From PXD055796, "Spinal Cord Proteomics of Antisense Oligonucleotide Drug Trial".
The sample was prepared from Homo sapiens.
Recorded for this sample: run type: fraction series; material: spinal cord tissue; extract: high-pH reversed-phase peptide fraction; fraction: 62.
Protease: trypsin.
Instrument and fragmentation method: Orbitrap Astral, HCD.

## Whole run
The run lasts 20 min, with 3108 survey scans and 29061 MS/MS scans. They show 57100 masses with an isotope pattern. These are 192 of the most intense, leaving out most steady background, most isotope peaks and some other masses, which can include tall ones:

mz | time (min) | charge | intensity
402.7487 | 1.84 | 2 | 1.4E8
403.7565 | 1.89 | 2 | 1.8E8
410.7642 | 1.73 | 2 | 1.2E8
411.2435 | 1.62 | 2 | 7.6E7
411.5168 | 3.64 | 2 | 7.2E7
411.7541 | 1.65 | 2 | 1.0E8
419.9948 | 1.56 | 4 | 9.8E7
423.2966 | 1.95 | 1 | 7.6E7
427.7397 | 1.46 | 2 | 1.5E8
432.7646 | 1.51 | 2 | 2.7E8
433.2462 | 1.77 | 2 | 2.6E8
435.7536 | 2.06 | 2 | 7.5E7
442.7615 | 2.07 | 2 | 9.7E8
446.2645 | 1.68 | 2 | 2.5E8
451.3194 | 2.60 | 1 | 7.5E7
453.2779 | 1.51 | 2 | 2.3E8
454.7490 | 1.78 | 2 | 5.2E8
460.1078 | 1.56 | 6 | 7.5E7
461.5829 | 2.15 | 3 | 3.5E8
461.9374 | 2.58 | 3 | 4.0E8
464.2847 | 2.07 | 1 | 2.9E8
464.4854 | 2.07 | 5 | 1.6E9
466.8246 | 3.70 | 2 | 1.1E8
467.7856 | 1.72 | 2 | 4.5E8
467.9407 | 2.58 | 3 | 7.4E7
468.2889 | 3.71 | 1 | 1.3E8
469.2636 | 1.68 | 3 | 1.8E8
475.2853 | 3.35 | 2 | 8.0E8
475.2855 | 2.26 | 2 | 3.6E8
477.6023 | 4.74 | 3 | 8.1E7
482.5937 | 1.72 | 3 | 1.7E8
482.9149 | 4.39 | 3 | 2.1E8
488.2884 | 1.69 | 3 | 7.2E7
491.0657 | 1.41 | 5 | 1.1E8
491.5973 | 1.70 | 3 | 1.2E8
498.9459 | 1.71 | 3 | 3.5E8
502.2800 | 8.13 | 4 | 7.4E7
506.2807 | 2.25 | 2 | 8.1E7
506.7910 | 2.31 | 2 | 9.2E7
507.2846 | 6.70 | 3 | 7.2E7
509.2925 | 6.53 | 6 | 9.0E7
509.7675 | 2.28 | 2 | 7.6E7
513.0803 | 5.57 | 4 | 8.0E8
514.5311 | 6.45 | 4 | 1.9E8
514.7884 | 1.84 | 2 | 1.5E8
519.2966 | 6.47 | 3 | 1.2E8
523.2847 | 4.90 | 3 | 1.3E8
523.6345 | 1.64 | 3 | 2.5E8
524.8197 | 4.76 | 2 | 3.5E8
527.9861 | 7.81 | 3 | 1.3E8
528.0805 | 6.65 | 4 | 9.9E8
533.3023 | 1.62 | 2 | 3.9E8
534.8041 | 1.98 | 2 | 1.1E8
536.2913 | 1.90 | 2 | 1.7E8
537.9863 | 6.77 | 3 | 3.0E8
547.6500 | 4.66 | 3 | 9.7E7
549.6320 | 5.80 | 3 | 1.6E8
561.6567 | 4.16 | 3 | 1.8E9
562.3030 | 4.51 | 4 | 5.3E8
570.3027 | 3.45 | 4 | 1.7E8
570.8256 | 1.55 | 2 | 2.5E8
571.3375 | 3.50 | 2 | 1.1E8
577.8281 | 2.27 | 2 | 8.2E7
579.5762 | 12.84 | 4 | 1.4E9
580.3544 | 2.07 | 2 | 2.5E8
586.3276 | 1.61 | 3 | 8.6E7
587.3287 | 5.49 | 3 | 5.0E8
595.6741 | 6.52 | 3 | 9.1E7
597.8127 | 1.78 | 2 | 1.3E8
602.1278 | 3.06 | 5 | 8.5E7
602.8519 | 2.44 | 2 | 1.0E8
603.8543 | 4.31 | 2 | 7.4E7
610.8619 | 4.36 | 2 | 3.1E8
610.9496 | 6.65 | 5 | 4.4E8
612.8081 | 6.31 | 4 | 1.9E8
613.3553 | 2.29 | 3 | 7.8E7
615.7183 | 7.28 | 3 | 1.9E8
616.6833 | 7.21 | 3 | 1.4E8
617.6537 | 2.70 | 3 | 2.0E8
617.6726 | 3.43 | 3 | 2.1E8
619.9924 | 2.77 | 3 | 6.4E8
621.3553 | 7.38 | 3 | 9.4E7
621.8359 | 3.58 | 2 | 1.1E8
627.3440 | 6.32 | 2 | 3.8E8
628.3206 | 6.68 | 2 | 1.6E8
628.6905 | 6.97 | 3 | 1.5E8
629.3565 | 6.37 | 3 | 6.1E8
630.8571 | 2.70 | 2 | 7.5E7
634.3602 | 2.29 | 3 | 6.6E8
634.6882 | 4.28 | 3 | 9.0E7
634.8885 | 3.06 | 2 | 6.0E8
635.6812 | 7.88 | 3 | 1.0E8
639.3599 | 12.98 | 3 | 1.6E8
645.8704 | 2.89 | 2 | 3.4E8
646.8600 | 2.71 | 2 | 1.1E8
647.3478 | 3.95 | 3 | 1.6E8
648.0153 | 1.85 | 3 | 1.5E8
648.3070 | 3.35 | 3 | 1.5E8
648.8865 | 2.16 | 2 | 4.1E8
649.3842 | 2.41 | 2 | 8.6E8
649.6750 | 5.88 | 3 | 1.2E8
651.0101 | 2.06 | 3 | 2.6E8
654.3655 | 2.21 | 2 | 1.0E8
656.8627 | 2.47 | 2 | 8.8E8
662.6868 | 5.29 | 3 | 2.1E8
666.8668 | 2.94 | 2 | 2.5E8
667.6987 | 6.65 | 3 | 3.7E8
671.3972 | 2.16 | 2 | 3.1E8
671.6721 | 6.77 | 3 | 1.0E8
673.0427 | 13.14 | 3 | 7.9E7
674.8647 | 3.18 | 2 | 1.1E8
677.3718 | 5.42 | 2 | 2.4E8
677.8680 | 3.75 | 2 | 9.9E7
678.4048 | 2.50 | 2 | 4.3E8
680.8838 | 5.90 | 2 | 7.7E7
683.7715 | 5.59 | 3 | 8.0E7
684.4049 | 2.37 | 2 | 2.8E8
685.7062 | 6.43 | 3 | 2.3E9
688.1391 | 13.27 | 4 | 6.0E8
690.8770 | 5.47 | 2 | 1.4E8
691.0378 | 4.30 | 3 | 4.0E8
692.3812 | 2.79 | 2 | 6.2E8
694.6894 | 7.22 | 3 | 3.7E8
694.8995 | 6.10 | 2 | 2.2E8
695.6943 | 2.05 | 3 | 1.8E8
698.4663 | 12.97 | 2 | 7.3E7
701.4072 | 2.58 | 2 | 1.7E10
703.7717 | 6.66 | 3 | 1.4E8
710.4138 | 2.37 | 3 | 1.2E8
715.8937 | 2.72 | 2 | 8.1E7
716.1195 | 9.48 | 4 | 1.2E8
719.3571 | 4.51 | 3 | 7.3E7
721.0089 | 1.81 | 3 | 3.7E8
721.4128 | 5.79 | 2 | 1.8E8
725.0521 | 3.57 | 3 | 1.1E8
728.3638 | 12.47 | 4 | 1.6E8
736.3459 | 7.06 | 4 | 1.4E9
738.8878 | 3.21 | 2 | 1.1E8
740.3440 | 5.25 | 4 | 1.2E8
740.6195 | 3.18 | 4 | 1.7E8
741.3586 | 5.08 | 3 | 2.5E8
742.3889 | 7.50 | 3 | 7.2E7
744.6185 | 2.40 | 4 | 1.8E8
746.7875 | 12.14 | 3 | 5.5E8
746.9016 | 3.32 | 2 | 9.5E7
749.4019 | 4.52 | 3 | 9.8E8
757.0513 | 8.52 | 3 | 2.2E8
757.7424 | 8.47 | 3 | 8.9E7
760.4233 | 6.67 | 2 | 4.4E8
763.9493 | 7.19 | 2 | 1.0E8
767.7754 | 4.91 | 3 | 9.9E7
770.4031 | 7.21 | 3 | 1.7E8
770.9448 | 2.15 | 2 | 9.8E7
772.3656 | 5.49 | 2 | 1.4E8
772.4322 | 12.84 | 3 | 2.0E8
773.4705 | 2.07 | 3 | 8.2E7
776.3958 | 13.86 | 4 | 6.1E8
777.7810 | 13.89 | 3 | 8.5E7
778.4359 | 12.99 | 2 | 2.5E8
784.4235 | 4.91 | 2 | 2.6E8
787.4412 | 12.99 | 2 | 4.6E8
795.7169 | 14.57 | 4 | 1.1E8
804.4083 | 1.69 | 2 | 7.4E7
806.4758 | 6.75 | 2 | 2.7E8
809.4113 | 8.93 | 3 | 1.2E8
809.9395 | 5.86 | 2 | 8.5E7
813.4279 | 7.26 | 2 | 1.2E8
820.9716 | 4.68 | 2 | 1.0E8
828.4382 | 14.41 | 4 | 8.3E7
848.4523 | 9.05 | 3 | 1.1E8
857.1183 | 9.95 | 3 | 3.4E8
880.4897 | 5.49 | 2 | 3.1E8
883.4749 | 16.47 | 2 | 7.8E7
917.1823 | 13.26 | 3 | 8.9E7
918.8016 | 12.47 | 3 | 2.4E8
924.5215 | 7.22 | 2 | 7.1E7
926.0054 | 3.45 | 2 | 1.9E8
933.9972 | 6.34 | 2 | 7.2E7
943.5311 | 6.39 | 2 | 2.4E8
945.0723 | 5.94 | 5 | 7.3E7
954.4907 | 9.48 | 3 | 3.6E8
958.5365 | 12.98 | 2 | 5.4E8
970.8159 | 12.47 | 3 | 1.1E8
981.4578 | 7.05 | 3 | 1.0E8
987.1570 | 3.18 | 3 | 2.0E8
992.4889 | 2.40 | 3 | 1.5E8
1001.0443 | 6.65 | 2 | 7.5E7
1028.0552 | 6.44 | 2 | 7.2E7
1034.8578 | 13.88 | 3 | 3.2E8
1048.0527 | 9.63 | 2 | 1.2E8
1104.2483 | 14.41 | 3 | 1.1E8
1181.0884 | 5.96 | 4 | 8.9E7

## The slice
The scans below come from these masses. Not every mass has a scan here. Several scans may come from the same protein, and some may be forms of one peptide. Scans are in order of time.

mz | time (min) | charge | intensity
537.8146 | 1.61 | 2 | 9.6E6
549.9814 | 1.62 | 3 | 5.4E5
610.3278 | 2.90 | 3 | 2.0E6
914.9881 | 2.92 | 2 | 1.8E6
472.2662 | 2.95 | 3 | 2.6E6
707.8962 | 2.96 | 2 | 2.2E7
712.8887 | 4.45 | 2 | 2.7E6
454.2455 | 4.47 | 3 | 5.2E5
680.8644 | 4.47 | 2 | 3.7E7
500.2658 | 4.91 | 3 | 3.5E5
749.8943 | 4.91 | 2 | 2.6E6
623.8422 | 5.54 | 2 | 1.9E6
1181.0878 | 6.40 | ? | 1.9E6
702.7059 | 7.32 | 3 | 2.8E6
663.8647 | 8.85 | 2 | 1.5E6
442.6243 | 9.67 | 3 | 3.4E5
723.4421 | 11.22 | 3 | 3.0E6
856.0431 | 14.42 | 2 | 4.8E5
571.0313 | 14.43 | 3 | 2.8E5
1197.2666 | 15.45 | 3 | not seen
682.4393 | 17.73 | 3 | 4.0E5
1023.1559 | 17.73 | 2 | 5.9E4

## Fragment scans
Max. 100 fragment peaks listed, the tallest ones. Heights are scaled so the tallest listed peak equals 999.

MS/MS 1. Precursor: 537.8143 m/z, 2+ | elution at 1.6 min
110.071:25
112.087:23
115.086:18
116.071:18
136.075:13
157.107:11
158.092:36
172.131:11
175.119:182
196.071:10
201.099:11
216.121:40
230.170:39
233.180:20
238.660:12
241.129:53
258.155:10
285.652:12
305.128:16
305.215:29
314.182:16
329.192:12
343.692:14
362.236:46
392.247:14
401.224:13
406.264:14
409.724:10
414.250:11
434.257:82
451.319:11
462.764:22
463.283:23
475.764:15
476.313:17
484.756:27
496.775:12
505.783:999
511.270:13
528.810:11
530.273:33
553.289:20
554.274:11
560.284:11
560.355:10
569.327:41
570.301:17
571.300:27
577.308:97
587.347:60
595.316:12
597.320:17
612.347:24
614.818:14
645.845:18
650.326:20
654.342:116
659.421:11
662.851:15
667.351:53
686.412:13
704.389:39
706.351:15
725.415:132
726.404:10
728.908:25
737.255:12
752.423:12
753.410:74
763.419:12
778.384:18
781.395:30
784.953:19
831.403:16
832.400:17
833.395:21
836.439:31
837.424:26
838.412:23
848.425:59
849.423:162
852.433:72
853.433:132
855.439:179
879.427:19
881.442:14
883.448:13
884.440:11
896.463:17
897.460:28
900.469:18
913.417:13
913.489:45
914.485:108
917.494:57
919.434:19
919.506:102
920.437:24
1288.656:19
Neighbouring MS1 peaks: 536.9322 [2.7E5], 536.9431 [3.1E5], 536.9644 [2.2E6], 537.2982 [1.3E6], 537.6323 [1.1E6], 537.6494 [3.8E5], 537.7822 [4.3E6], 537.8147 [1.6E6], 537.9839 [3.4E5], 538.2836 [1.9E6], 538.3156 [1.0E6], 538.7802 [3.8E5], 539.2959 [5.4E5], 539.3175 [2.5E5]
Peaks accounted for:
175.119: y1
612.347: y6
392.247: b1
463.283: b2
704.389: b5
157.107: y1-18
158.092: y1-17
595.316: y6-17
528.810: p-18(2+)
112.087: imm R-17
305.215: intact tag
Putative IDs:
  [+304.2071]-SAPSGPVR 0.70
From: RNA-binding motif protein, X chromosome (RBMX, P38159), if the peptide is right

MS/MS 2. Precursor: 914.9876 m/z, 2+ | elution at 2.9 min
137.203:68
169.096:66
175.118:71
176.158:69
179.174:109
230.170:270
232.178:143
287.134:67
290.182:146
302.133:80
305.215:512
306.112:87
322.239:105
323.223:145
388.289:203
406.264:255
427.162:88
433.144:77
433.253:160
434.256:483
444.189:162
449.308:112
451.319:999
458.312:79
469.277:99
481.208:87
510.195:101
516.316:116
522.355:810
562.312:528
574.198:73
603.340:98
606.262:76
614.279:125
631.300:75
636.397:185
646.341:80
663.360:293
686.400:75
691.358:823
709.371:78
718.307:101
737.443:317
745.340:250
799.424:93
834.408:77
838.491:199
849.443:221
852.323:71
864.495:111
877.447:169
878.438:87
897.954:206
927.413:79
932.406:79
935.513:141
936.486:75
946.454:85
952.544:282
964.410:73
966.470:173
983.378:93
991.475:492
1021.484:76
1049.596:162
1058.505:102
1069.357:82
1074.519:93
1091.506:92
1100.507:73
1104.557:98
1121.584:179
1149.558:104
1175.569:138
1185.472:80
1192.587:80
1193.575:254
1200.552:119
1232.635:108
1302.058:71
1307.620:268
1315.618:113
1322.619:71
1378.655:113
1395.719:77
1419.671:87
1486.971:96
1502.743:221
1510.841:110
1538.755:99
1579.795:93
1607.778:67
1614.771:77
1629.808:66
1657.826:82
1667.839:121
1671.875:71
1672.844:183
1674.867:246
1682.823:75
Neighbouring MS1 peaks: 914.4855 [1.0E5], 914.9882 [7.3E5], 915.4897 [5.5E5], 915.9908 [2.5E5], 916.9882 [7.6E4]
Peaks accounted for:
451.319: y1
522.355: y2
636.397: y3
737.443: y4
838.491: y5
952.544: y6
1395.719: y9
434.256: b1
562.312: b2
691.358: b3
877.447: b4
991.475: b5
1193.575: b7
1307.620: b8
1378.655: b9
935.513: y6-17
1121.584: y7-17
1074.519: b6-18
1175.569: b7-18
406.264: a1
663.360: a3
849.443: a4
287.134: internal TNA
444.189: internal QEW
305.215: intact tag
Putative IDs:
  [+304.2071]-EQEWNTTNAK[+304.2071] 0.99
From: RAB7A-interacting MON1-CCZ1 complex subunit 1 (RIMOC1, A6NDU8)

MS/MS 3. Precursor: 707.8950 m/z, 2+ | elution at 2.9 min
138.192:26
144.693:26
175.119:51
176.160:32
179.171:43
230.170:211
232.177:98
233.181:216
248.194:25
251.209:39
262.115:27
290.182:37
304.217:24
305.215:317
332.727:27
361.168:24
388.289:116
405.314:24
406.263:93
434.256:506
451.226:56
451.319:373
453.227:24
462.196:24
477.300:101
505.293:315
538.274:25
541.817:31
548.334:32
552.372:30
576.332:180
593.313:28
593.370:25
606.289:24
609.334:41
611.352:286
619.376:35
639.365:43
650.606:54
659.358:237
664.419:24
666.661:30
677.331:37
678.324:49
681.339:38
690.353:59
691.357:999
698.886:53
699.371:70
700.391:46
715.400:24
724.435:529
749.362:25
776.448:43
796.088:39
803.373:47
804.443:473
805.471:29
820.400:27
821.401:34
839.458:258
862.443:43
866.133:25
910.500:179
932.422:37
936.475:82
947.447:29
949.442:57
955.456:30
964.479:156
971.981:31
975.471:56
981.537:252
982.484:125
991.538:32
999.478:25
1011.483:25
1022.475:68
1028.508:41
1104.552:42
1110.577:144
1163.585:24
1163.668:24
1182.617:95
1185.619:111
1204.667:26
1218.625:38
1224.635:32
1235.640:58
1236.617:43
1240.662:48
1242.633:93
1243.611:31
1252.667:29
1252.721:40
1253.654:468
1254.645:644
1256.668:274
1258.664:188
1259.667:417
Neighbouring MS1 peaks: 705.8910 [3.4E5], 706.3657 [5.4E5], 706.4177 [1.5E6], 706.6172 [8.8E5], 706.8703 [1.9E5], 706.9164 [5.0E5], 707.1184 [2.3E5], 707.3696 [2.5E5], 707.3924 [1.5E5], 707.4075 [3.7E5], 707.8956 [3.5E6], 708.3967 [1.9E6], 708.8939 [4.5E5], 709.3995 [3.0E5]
Peaks accounted for:
451.319: y1
611.352: y2
724.435: y3
839.458: y4
910.500: y5
981.537: y6
434.256: b1
505.293: b2
576.332: b3
691.357: b4
804.443: b5
964.479: b6
406.263: a1
477.300: a2
548.334: a3
776.448: a5
936.475: a6
698.886: p-18(2+)
305.215: intact tag
Putative IDs:
  [+304.2071]-EAADLC[+57.0215]K[+304.2071] 0.99
From: CD44 antigen (CD44, P16070)

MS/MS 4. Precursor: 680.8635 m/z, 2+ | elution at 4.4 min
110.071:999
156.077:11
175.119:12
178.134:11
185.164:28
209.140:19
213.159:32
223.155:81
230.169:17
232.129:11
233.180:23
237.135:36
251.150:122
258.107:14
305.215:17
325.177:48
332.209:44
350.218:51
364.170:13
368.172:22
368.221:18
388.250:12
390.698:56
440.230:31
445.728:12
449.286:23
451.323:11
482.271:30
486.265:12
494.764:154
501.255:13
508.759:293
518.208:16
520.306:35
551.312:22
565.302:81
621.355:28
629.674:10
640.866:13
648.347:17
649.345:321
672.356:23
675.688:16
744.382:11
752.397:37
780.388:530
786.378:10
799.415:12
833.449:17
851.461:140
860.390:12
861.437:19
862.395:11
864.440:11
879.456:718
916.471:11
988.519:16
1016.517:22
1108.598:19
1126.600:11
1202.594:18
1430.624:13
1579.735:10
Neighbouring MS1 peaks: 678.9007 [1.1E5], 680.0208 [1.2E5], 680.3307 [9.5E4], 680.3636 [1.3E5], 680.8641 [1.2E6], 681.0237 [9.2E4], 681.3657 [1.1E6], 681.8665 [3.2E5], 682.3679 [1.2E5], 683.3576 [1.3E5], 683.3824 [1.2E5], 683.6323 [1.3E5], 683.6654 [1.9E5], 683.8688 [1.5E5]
Peaks accounted for:
232.129: y2
482.271: y4
520.306: b2
649.345: b3
780.388: b4
879.456: b5
1016.517: b6
508.759: b6(2+)
565.302: b7(2+)
861.437: b5-18
621.355: a3
752.397: a4
851.461: a5
988.519: a6
672.356: p-17(2+)
185.164: internal LV-28
209.140: internal VH-28
213.159: internal LV
223.155: internal HL-28
237.135: internal VH
251.150: internal HL
258.107: internal QE
350.218: internal VHL
368.172: internal MVH
449.286: internal VHLV
110.071: imm H
305.215: intact tag
Putative IDs:
  [+304.2071]-SQEMVHLVN 0.98
From: CD44 antigen (CD44, P16070)

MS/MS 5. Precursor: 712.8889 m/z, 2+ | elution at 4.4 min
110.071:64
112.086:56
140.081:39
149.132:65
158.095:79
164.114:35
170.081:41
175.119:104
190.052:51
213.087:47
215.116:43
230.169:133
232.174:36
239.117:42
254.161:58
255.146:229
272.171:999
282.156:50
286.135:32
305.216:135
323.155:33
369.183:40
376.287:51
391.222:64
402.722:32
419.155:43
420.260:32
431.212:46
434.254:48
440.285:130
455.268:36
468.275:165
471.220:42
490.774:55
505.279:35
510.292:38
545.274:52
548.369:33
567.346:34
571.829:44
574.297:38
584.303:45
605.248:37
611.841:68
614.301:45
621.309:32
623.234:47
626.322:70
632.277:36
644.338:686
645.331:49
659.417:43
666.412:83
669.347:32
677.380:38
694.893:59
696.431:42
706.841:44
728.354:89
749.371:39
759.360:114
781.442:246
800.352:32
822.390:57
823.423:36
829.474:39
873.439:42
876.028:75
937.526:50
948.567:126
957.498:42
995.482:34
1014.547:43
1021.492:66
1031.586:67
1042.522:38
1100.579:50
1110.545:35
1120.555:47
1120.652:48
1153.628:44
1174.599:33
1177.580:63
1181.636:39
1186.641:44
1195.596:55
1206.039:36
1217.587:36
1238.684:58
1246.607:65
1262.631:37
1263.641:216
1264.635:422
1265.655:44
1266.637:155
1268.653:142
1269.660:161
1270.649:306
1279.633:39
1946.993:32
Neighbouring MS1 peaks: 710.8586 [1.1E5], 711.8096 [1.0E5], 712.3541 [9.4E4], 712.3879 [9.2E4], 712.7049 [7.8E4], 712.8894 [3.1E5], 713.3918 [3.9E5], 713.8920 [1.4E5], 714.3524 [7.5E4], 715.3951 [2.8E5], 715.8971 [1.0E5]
Peaks accounted for:
175.119: y1
272.171: y2
545.274: y5
644.338: y6
759.360: y7
957.498: y9
468.275: b1
567.346: b2
666.412: b3
781.442: b4
937.526: b6
158.095: y1-17
254.161: y2-18
255.146: y2-17
471.220: y4-17
626.322: y6-18
440.285: a1
112.086: imm R-17
305.216: intact tag
Putative IDs:
  [+304.2071]-YVVDVGSEPR 0.99
From: Methanethiol oxidase (SELENBP1, Q13228)

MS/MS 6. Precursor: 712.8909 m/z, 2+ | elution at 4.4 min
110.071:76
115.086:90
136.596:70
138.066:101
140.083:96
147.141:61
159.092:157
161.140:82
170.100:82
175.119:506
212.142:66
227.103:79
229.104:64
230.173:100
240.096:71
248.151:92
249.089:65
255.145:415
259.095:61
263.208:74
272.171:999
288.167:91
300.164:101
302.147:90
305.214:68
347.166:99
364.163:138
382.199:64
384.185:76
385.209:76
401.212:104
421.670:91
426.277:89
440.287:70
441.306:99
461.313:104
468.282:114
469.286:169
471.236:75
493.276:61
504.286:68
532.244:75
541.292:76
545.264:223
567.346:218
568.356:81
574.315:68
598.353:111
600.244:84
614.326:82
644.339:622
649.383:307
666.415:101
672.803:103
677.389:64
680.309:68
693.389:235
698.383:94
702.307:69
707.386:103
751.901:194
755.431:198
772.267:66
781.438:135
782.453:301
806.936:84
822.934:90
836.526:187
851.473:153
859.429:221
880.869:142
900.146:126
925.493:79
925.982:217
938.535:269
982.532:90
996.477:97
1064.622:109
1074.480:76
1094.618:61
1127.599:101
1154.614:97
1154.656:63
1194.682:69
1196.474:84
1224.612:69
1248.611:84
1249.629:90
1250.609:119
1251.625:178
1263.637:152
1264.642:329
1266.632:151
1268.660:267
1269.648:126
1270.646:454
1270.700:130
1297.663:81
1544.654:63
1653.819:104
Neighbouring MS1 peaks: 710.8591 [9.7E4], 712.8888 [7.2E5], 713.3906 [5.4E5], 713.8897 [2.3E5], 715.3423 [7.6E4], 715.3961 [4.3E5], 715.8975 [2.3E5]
Same precursor as scan 5 and at about the same time. Shared peaks include that scan's b1, b2, b3, b4, y1, y2, y5 and y6.
Peaks accounted for:
175.119: y1
272.171: y2
401.212: y3
545.264: y5
644.339: y6
468.282: b1
567.346: b2
666.415: b3
781.438: b4
255.145: y2-17
384.185: y3-17
440.287: a1
305.214: intact tag
Putative IDs:
  [+304.2071]-YVVDVGSEPR 0.99
From: Methanethiol oxidase (SELENBP1, Q13228)

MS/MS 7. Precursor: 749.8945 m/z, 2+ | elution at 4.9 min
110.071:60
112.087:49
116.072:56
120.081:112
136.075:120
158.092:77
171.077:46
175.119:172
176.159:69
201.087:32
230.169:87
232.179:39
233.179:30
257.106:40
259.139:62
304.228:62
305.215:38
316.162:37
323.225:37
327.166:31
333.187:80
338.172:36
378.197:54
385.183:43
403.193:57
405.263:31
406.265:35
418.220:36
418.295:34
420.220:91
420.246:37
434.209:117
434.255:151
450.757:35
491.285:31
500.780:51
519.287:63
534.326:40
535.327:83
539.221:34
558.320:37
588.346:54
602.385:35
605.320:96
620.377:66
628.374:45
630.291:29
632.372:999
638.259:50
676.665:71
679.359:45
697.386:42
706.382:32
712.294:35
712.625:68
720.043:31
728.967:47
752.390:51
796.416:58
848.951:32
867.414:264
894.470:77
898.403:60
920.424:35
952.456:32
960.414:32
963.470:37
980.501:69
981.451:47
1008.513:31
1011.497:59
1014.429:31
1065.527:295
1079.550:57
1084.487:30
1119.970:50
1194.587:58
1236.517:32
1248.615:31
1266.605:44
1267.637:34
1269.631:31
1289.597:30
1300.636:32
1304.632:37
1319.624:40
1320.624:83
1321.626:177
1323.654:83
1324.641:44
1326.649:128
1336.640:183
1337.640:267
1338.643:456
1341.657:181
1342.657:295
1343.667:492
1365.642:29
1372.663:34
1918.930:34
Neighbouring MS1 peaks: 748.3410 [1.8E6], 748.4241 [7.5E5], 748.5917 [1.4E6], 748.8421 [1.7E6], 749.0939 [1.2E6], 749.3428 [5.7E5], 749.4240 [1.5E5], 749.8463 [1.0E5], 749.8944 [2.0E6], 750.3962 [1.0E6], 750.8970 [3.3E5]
Peaks accounted for:
175.119: y1
333.187: y3
420.220: y4
519.287: y5
632.372: y6
894.470: y8
1008.513: y9
1065.527: y10
434.255: b1
491.285: b2
605.320: b3
752.390: b4
867.414: b5
980.501: b6
158.092: y1-17
259.139: y2-17
316.162: y3-17
403.193: y4-17
963.470: b6-17
406.265: a1
112.087: imm R-17
120.081: imm F
305.215: intact tag
Putative IDs:
  [+304.2071]-EGNFDIVSGTR 0.99
From: Dolichol-phosphate mannosyltransferase subunit 1 (DPM1, O60762)

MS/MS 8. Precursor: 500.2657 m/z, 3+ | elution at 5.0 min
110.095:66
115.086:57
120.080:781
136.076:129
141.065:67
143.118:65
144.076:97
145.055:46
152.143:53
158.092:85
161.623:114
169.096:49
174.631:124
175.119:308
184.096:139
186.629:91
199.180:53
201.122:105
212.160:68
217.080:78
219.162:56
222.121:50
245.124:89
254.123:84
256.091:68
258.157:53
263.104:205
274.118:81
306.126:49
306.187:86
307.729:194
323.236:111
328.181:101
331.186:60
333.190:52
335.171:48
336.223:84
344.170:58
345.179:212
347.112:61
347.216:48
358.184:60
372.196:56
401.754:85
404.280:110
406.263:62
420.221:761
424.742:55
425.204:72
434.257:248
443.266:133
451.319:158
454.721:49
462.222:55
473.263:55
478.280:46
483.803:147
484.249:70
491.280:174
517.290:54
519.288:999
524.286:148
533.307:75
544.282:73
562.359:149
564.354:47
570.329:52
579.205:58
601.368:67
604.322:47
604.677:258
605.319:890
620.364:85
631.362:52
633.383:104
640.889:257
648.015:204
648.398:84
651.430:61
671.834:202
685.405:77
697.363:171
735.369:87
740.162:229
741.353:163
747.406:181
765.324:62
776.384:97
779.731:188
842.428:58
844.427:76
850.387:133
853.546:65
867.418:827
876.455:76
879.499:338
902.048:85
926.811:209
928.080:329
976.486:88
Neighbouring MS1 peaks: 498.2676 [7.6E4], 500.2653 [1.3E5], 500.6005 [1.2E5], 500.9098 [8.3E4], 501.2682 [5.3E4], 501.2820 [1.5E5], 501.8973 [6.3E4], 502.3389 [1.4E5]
The same neutral mass as scan 7, at another charge and at about the same time. Shared peaks include scan 7's b1, b2, b3, b5, y1, y3, y4 and y5.
Peaks accounted for:
175.119: y1
333.190: y3
420.221: y4
519.288: y5
747.406: y7
434.257: b1
491.280: b2
605.319: b3
867.418: b5
158.092: y1-17
258.157: y2-18
876.455: y8-18
473.263: b2-18
735.369: b4-17
850.387: b5-17
406.263: a1
263.104: internal FD
345.179: internal VSGT
120.080: imm F
Putative IDs:
  [+304.2071]-EGNFDIVSGTR 0.99
From: Dolichol-phosphate mannosyltransferase subunit 1 (DPM1, O60762)

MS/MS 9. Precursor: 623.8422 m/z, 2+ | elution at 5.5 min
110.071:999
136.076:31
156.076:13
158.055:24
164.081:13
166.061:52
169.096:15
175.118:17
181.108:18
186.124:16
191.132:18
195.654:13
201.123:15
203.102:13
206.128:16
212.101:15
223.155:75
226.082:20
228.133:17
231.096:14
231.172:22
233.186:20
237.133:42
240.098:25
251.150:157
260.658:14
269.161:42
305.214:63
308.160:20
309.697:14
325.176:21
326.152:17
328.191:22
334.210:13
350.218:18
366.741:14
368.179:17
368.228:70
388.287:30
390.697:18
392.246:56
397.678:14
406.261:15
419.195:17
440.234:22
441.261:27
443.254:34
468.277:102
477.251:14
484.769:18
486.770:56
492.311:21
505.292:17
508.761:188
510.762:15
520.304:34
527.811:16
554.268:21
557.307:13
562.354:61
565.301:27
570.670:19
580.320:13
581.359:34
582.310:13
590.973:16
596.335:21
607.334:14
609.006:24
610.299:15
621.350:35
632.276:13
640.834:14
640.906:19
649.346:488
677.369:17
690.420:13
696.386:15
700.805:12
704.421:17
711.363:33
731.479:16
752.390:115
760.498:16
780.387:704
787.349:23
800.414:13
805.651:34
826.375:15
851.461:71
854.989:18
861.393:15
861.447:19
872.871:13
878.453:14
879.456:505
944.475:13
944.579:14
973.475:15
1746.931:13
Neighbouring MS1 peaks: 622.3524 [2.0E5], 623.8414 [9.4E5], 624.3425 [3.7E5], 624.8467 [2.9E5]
Against scan 4, this peptide measures about 114.04 Da lighter. Recurring here: that scan's b2, b3, b4, b5, b6(2+) and b7(2+). Moved by the same mass: that scan's y4 to 368.228 (y3 here).
Peaks accounted for:
231.172: y2
368.228: y3
392.246: b1
520.304: b2
649.346: b3
780.387: b4
879.456: b5
508.761: b6(2+)
565.301: b7(2+)
350.218: y3-18
861.447: b5-18
492.311: a2
621.350: a3
752.390: a4
851.461: a5
223.155: internal HL-28
237.133: internal VH
251.150: internal HL
110.071: imm H
305.214: intact tag
Putative IDs:
  [+304.2071]-SQEMVHLV 0.99
From: CD44 antigen (CD44, P16070)

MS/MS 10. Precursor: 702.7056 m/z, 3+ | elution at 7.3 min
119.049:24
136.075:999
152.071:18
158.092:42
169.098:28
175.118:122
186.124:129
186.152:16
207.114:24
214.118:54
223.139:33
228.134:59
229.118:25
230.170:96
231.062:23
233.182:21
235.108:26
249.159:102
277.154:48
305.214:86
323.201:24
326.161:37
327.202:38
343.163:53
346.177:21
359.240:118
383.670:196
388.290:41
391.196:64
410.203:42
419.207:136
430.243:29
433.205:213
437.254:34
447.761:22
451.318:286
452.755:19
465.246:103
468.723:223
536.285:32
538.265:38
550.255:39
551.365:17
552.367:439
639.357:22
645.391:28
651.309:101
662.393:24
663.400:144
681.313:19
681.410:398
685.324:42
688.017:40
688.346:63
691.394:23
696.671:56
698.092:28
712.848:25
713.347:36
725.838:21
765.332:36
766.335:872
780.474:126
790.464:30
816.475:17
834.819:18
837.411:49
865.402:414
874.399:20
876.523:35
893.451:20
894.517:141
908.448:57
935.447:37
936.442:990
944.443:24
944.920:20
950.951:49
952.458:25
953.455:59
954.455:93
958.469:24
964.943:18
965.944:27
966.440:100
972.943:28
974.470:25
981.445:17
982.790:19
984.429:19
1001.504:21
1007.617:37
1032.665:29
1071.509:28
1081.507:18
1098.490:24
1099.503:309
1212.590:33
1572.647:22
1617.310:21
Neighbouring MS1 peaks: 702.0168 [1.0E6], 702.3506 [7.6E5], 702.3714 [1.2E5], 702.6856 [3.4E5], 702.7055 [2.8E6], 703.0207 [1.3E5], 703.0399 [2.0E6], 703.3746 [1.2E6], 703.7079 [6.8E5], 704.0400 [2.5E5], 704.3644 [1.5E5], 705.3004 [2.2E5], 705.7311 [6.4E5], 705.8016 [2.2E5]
Peaks accounted for:
451.318: y1
552.367: y2
681.410: y3
780.474: y4
894.517: y5
447.761: y5(2+)
1007.617: y6
465.246: b1
536.285: b2
651.309: b3
766.335: b4
865.402: b5
936.442: b6
1099.503: b7
1212.590: b8
663.400: y3-18
876.523: y5-18
1081.507: b7-18
437.254: a1
837.411: a5
908.448: a6
1071.509: a7
186.124: internal NV-28
207.114: internal AY-28
214.118: internal NV
228.134: internal IN
229.118: internal VE
231.062: internal DD
235.108: internal AY
249.159: internal YI-28
277.154: internal YI
327.202: internal INV
343.163: internal NVE
391.196: internal YIN
136.075: imm Y
305.214: intact tag
Putative IDs:
  [+304.2071]-C[+57.0215]ADDVAYINVETK[+304.2071] 0.99
From: GSK3B-interacting protein (GSKIP, Q9P0R6)

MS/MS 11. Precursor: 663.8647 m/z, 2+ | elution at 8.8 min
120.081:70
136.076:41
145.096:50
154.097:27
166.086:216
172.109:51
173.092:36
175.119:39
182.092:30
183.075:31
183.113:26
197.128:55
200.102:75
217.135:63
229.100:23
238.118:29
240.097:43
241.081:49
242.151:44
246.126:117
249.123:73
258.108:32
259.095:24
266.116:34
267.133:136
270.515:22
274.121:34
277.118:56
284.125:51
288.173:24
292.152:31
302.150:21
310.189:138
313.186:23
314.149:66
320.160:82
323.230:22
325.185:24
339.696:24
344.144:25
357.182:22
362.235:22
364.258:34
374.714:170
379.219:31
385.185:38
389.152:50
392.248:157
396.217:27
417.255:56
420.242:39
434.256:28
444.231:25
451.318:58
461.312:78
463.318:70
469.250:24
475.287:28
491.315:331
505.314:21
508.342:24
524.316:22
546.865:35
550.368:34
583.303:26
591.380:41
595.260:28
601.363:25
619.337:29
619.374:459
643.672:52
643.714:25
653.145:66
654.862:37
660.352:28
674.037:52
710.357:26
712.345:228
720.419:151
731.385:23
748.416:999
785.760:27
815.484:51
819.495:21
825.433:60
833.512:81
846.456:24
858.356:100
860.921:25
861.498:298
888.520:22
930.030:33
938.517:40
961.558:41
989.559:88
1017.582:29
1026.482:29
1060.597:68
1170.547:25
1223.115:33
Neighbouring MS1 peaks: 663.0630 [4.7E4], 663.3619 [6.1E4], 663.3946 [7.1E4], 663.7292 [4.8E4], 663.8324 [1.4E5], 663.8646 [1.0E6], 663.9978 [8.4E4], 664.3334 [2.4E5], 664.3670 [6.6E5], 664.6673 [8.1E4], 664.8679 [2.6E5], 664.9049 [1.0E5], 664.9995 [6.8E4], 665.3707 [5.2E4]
Peaks accounted for:
166.086: y1
267.133: y2
392.248: b1
491.315: b2
619.374: b3
748.416: b4
861.498: b5
989.559: b6
1060.597: b7
249.123: y2-18
320.160: y3-18
601.363: b3-18
731.385: b4-17
463.318: a2
591.380: a3
720.419: a4
961.558: a6
654.862: p-18(2+)
145.096: internal AT-28
172.109: internal QA-28
173.092: internal AT
200.102: internal QA
240.097: internal QE-18
242.151: internal IQ
258.108: internal QE
313.186: internal IQA
120.081: imm F
Putative IDs:
  [+304.2071]-SVQEIQATF 0.99
From: Alpha-1-acid glycoprotein 1 (ORM1, P02763) (or a close relative)

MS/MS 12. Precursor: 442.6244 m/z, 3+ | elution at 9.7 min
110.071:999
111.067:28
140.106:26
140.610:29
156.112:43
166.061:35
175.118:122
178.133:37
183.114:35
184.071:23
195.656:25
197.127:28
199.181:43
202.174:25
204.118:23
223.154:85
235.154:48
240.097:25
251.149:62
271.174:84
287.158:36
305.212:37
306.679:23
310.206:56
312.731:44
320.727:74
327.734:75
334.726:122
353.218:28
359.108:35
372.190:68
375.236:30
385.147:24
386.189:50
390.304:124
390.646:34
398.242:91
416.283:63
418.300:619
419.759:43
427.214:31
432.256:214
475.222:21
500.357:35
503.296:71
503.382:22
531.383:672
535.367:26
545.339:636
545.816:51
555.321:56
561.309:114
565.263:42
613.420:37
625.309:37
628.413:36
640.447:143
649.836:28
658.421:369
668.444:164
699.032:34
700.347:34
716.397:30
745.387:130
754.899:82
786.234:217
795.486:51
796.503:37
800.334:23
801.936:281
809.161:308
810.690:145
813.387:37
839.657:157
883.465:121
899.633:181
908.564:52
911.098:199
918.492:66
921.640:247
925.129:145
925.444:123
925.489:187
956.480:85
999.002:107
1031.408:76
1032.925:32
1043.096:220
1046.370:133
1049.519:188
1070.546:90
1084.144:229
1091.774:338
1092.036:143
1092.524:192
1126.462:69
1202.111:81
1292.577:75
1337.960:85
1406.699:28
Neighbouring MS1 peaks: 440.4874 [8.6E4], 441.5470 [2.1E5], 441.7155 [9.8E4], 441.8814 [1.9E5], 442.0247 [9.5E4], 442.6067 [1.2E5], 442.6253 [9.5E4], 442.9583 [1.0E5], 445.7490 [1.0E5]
Peaks accounted for:
175.118: y1
375.236: y3
432.256: y4
545.339: y5
658.421: y6
795.486: y7
398.242: y7(2+)
908.564: y8
418.300: b1
531.383: b2
668.444: b3
334.726: b3(2+)
271.174: y2-17
390.304: a1
503.382: a2
640.447: a3
110.071: imm H
305.212: intact tag
Putative IDs:
  [+304.2071]-ILHILGSIR 0.99
From: Actin-related protein 10 (ACTR10, Q9NZ32)

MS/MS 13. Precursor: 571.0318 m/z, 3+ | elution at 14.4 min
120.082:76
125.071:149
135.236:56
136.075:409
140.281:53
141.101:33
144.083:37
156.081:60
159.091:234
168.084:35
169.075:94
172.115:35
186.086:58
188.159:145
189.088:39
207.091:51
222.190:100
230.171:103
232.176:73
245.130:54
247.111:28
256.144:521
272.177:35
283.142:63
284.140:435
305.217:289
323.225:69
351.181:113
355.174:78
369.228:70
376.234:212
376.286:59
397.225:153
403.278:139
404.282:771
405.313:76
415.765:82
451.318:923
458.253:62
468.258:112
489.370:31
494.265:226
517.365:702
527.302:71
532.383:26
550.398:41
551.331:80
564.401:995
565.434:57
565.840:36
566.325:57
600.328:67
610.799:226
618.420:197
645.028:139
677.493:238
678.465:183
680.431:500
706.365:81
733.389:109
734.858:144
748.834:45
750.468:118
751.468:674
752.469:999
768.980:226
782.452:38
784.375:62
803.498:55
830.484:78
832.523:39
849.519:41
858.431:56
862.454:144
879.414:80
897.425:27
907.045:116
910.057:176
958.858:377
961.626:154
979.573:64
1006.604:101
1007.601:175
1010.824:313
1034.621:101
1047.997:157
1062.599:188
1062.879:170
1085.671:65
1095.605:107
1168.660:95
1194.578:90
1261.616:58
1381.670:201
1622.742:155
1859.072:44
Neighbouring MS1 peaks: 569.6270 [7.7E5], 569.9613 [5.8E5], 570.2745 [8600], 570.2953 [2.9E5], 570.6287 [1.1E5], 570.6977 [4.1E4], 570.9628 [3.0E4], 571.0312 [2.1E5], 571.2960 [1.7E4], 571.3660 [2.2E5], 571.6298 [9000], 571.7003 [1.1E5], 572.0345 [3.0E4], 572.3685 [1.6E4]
Peaks accounted for:
451.318: y1
564.401: y2
677.493: y3
404.282: b1
517.365: b2
680.431: b3
751.468: b4
376.286: a1
489.370: a2
355.174: internal APW
397.225: internal PWL
468.258: internal APWL
136.075: imm Y
159.091: imm W
Putative IDs:
  [+304.2071]-VLYAPWLLK[+304.2071] 0.99
From: Major facilitator superfamily domain-containing protein 3 (MFSD3, Q96ES6)

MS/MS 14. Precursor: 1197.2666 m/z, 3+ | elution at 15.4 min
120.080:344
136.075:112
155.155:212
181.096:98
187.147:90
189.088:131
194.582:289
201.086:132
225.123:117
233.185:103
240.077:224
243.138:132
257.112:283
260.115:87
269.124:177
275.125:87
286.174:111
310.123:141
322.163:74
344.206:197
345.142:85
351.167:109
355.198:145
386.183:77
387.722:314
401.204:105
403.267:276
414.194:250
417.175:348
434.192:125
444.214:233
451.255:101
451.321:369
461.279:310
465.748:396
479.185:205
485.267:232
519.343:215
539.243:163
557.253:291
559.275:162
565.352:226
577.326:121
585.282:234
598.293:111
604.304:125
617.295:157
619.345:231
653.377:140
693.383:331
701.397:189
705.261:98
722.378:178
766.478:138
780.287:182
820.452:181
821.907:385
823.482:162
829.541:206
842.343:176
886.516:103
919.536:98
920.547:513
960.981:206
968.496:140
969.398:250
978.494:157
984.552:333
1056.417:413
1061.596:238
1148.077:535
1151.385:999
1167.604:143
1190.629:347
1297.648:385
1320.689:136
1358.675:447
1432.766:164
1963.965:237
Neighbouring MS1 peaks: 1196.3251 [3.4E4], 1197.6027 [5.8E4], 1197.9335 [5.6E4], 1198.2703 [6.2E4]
Peaks accounted for:
451.321: y1
653.377: y3
823.482: y5
920.547: y6
1167.604: y8
577.326: b3
820.452: b6
1061.596: b9
1190.629: b10
1432.766: b12
1963.965: b17-17
120.080: imm F
Putative IDs:
  [+304.2071]-QSGGSVGALEELENAFSLAEESC[+57.0215]PGISDK[+304.2071] 0.90
From: Serine/threonine-protein kinase 25 (STK25, O00506)

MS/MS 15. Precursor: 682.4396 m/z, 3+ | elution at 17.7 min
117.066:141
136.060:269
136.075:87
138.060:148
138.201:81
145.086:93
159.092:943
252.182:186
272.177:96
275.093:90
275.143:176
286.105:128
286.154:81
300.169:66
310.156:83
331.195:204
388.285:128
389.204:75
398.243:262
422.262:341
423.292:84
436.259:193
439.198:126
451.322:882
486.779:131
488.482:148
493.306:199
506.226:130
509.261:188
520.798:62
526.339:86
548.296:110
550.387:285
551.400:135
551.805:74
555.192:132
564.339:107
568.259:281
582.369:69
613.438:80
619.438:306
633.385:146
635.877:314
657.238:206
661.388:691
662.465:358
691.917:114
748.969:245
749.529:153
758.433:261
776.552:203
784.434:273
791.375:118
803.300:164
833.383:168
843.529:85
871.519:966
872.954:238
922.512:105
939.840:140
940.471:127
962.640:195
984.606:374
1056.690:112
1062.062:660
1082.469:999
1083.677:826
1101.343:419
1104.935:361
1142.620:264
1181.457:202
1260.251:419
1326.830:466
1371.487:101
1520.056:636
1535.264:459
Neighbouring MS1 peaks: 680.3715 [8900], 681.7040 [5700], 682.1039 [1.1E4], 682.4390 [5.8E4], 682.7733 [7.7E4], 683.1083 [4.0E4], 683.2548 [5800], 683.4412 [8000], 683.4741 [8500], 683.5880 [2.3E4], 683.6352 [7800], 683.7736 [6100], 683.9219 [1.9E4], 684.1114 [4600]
Peaks accounted for:
451.322: y1
550.387: y2
776.552: y4
962.640: y5
548.296: b2
661.388: b3
758.433: b4
871.519: b5
984.606: b6
1083.677: b7
633.385: a3
843.529: a5
159.092: imm W
Putative IDs:
  [+304.2071]-ENLPLIVWLLVK[+304.2071] 0.99
From: Dolichol-phosphate mannosyltransferase subunit 1 (DPM1, O60762)

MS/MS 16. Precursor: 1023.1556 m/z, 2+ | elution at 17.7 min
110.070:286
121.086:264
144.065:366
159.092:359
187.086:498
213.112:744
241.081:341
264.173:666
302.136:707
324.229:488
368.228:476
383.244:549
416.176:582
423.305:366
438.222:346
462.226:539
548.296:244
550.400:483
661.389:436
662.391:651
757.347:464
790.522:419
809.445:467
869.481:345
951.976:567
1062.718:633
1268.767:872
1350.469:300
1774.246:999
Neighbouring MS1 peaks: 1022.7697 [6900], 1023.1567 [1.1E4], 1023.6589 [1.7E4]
Peaks accounted for:
548.296: b2
661.389: b3
159.092: imm W
Putative IDs:
  [+304.2071]-ENLPLIVWLLVK[+304.2071] 0.60
From: Dolichol-phosphate mannosyltransferase subunit 1 (DPM1, O60762), if the peptide is right

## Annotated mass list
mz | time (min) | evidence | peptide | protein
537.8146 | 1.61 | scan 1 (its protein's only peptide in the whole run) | [+304.2071]-SAPSGPVR (uncertain) | RBMX, if the peptide is right (rests on one peptide)
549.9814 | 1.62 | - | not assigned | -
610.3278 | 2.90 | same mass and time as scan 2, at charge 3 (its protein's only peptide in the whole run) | [+304.2071]-EQEWNTTNAK[+304.2071] | RIMOC1 (rests on one peptide)
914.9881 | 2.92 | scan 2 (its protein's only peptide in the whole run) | [+304.2071]-EQEWNTTNAK[+304.2071] | RIMOC1 (rests on one peptide)
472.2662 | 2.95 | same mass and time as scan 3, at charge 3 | [+304.2071]-EAADLC[+57.0215]K[+304.2071] | CD44
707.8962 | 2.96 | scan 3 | [+304.2071]-EAADLC[+57.0215]K[+304.2071] | CD44
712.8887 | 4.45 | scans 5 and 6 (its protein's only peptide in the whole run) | [+304.2071]-YVVDVGSEPR | SELENBP1 (rests on one peptide)
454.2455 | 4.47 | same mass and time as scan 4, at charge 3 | [+304.2071]-SQEMVHLVN | CD44
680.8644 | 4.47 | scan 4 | [+304.2071]-SQEMVHLVN | CD44
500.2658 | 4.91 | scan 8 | [+304.2071]-EGNFDIVSGTR | DPM1
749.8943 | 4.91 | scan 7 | [+304.2071]-EGNFDIVSGTR | DPM1
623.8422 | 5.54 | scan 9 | [+304.2071]-SQEMVHLV | CD44
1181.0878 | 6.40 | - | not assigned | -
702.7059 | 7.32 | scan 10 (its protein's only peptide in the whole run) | [+304.2071]-C[+57.0215]ADDVAYINVETK[+304.2071] | GSKIP (rests on one peptide)
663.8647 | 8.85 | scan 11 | [+304.2071]-SVQEIQATF | ORM1 (or a close relative)
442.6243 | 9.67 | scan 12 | [+304.2071]-ILHILGSIR | ACTR10
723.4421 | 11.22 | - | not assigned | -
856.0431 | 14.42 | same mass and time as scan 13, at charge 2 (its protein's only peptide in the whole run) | [+304.2071]-VLYAPWLLK[+304.2071] | MFSD3 (rests on one peptide)
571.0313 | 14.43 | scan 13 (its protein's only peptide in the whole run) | [+304.2071]-VLYAPWLLK[+304.2071] | MFSD3 (rests on one peptide)
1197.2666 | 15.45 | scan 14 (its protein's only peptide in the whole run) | [+304.2071]-QSGGSVGALEELENAFSLAEESC[+57.0215]PGISDK[+304.2071] | STK25 (rests on one peptide)
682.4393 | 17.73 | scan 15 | [+304.2071]-ENLPLIVWLLVK[+304.2071] | DPM1
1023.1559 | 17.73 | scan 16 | [+304.2071]-ENLPLIVWLLVK[+304.2071] (uncertain) | DPM1, if the peptide is right

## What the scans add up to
- Scans 3, 4 and 9: 3 peptides of CD44 antigen (CD44, P16070). These scans cover residues 48-54 and 706-714 of its 742 residues.
- Scans 7, 8 and 15: 2 peptides of Dolichol-phosphate mannosyltransferase subunit 1 (DPM1, O60762). These scans cover residues 38-49 and 137-147 of its 260 residues. Scan 16 may belong here too.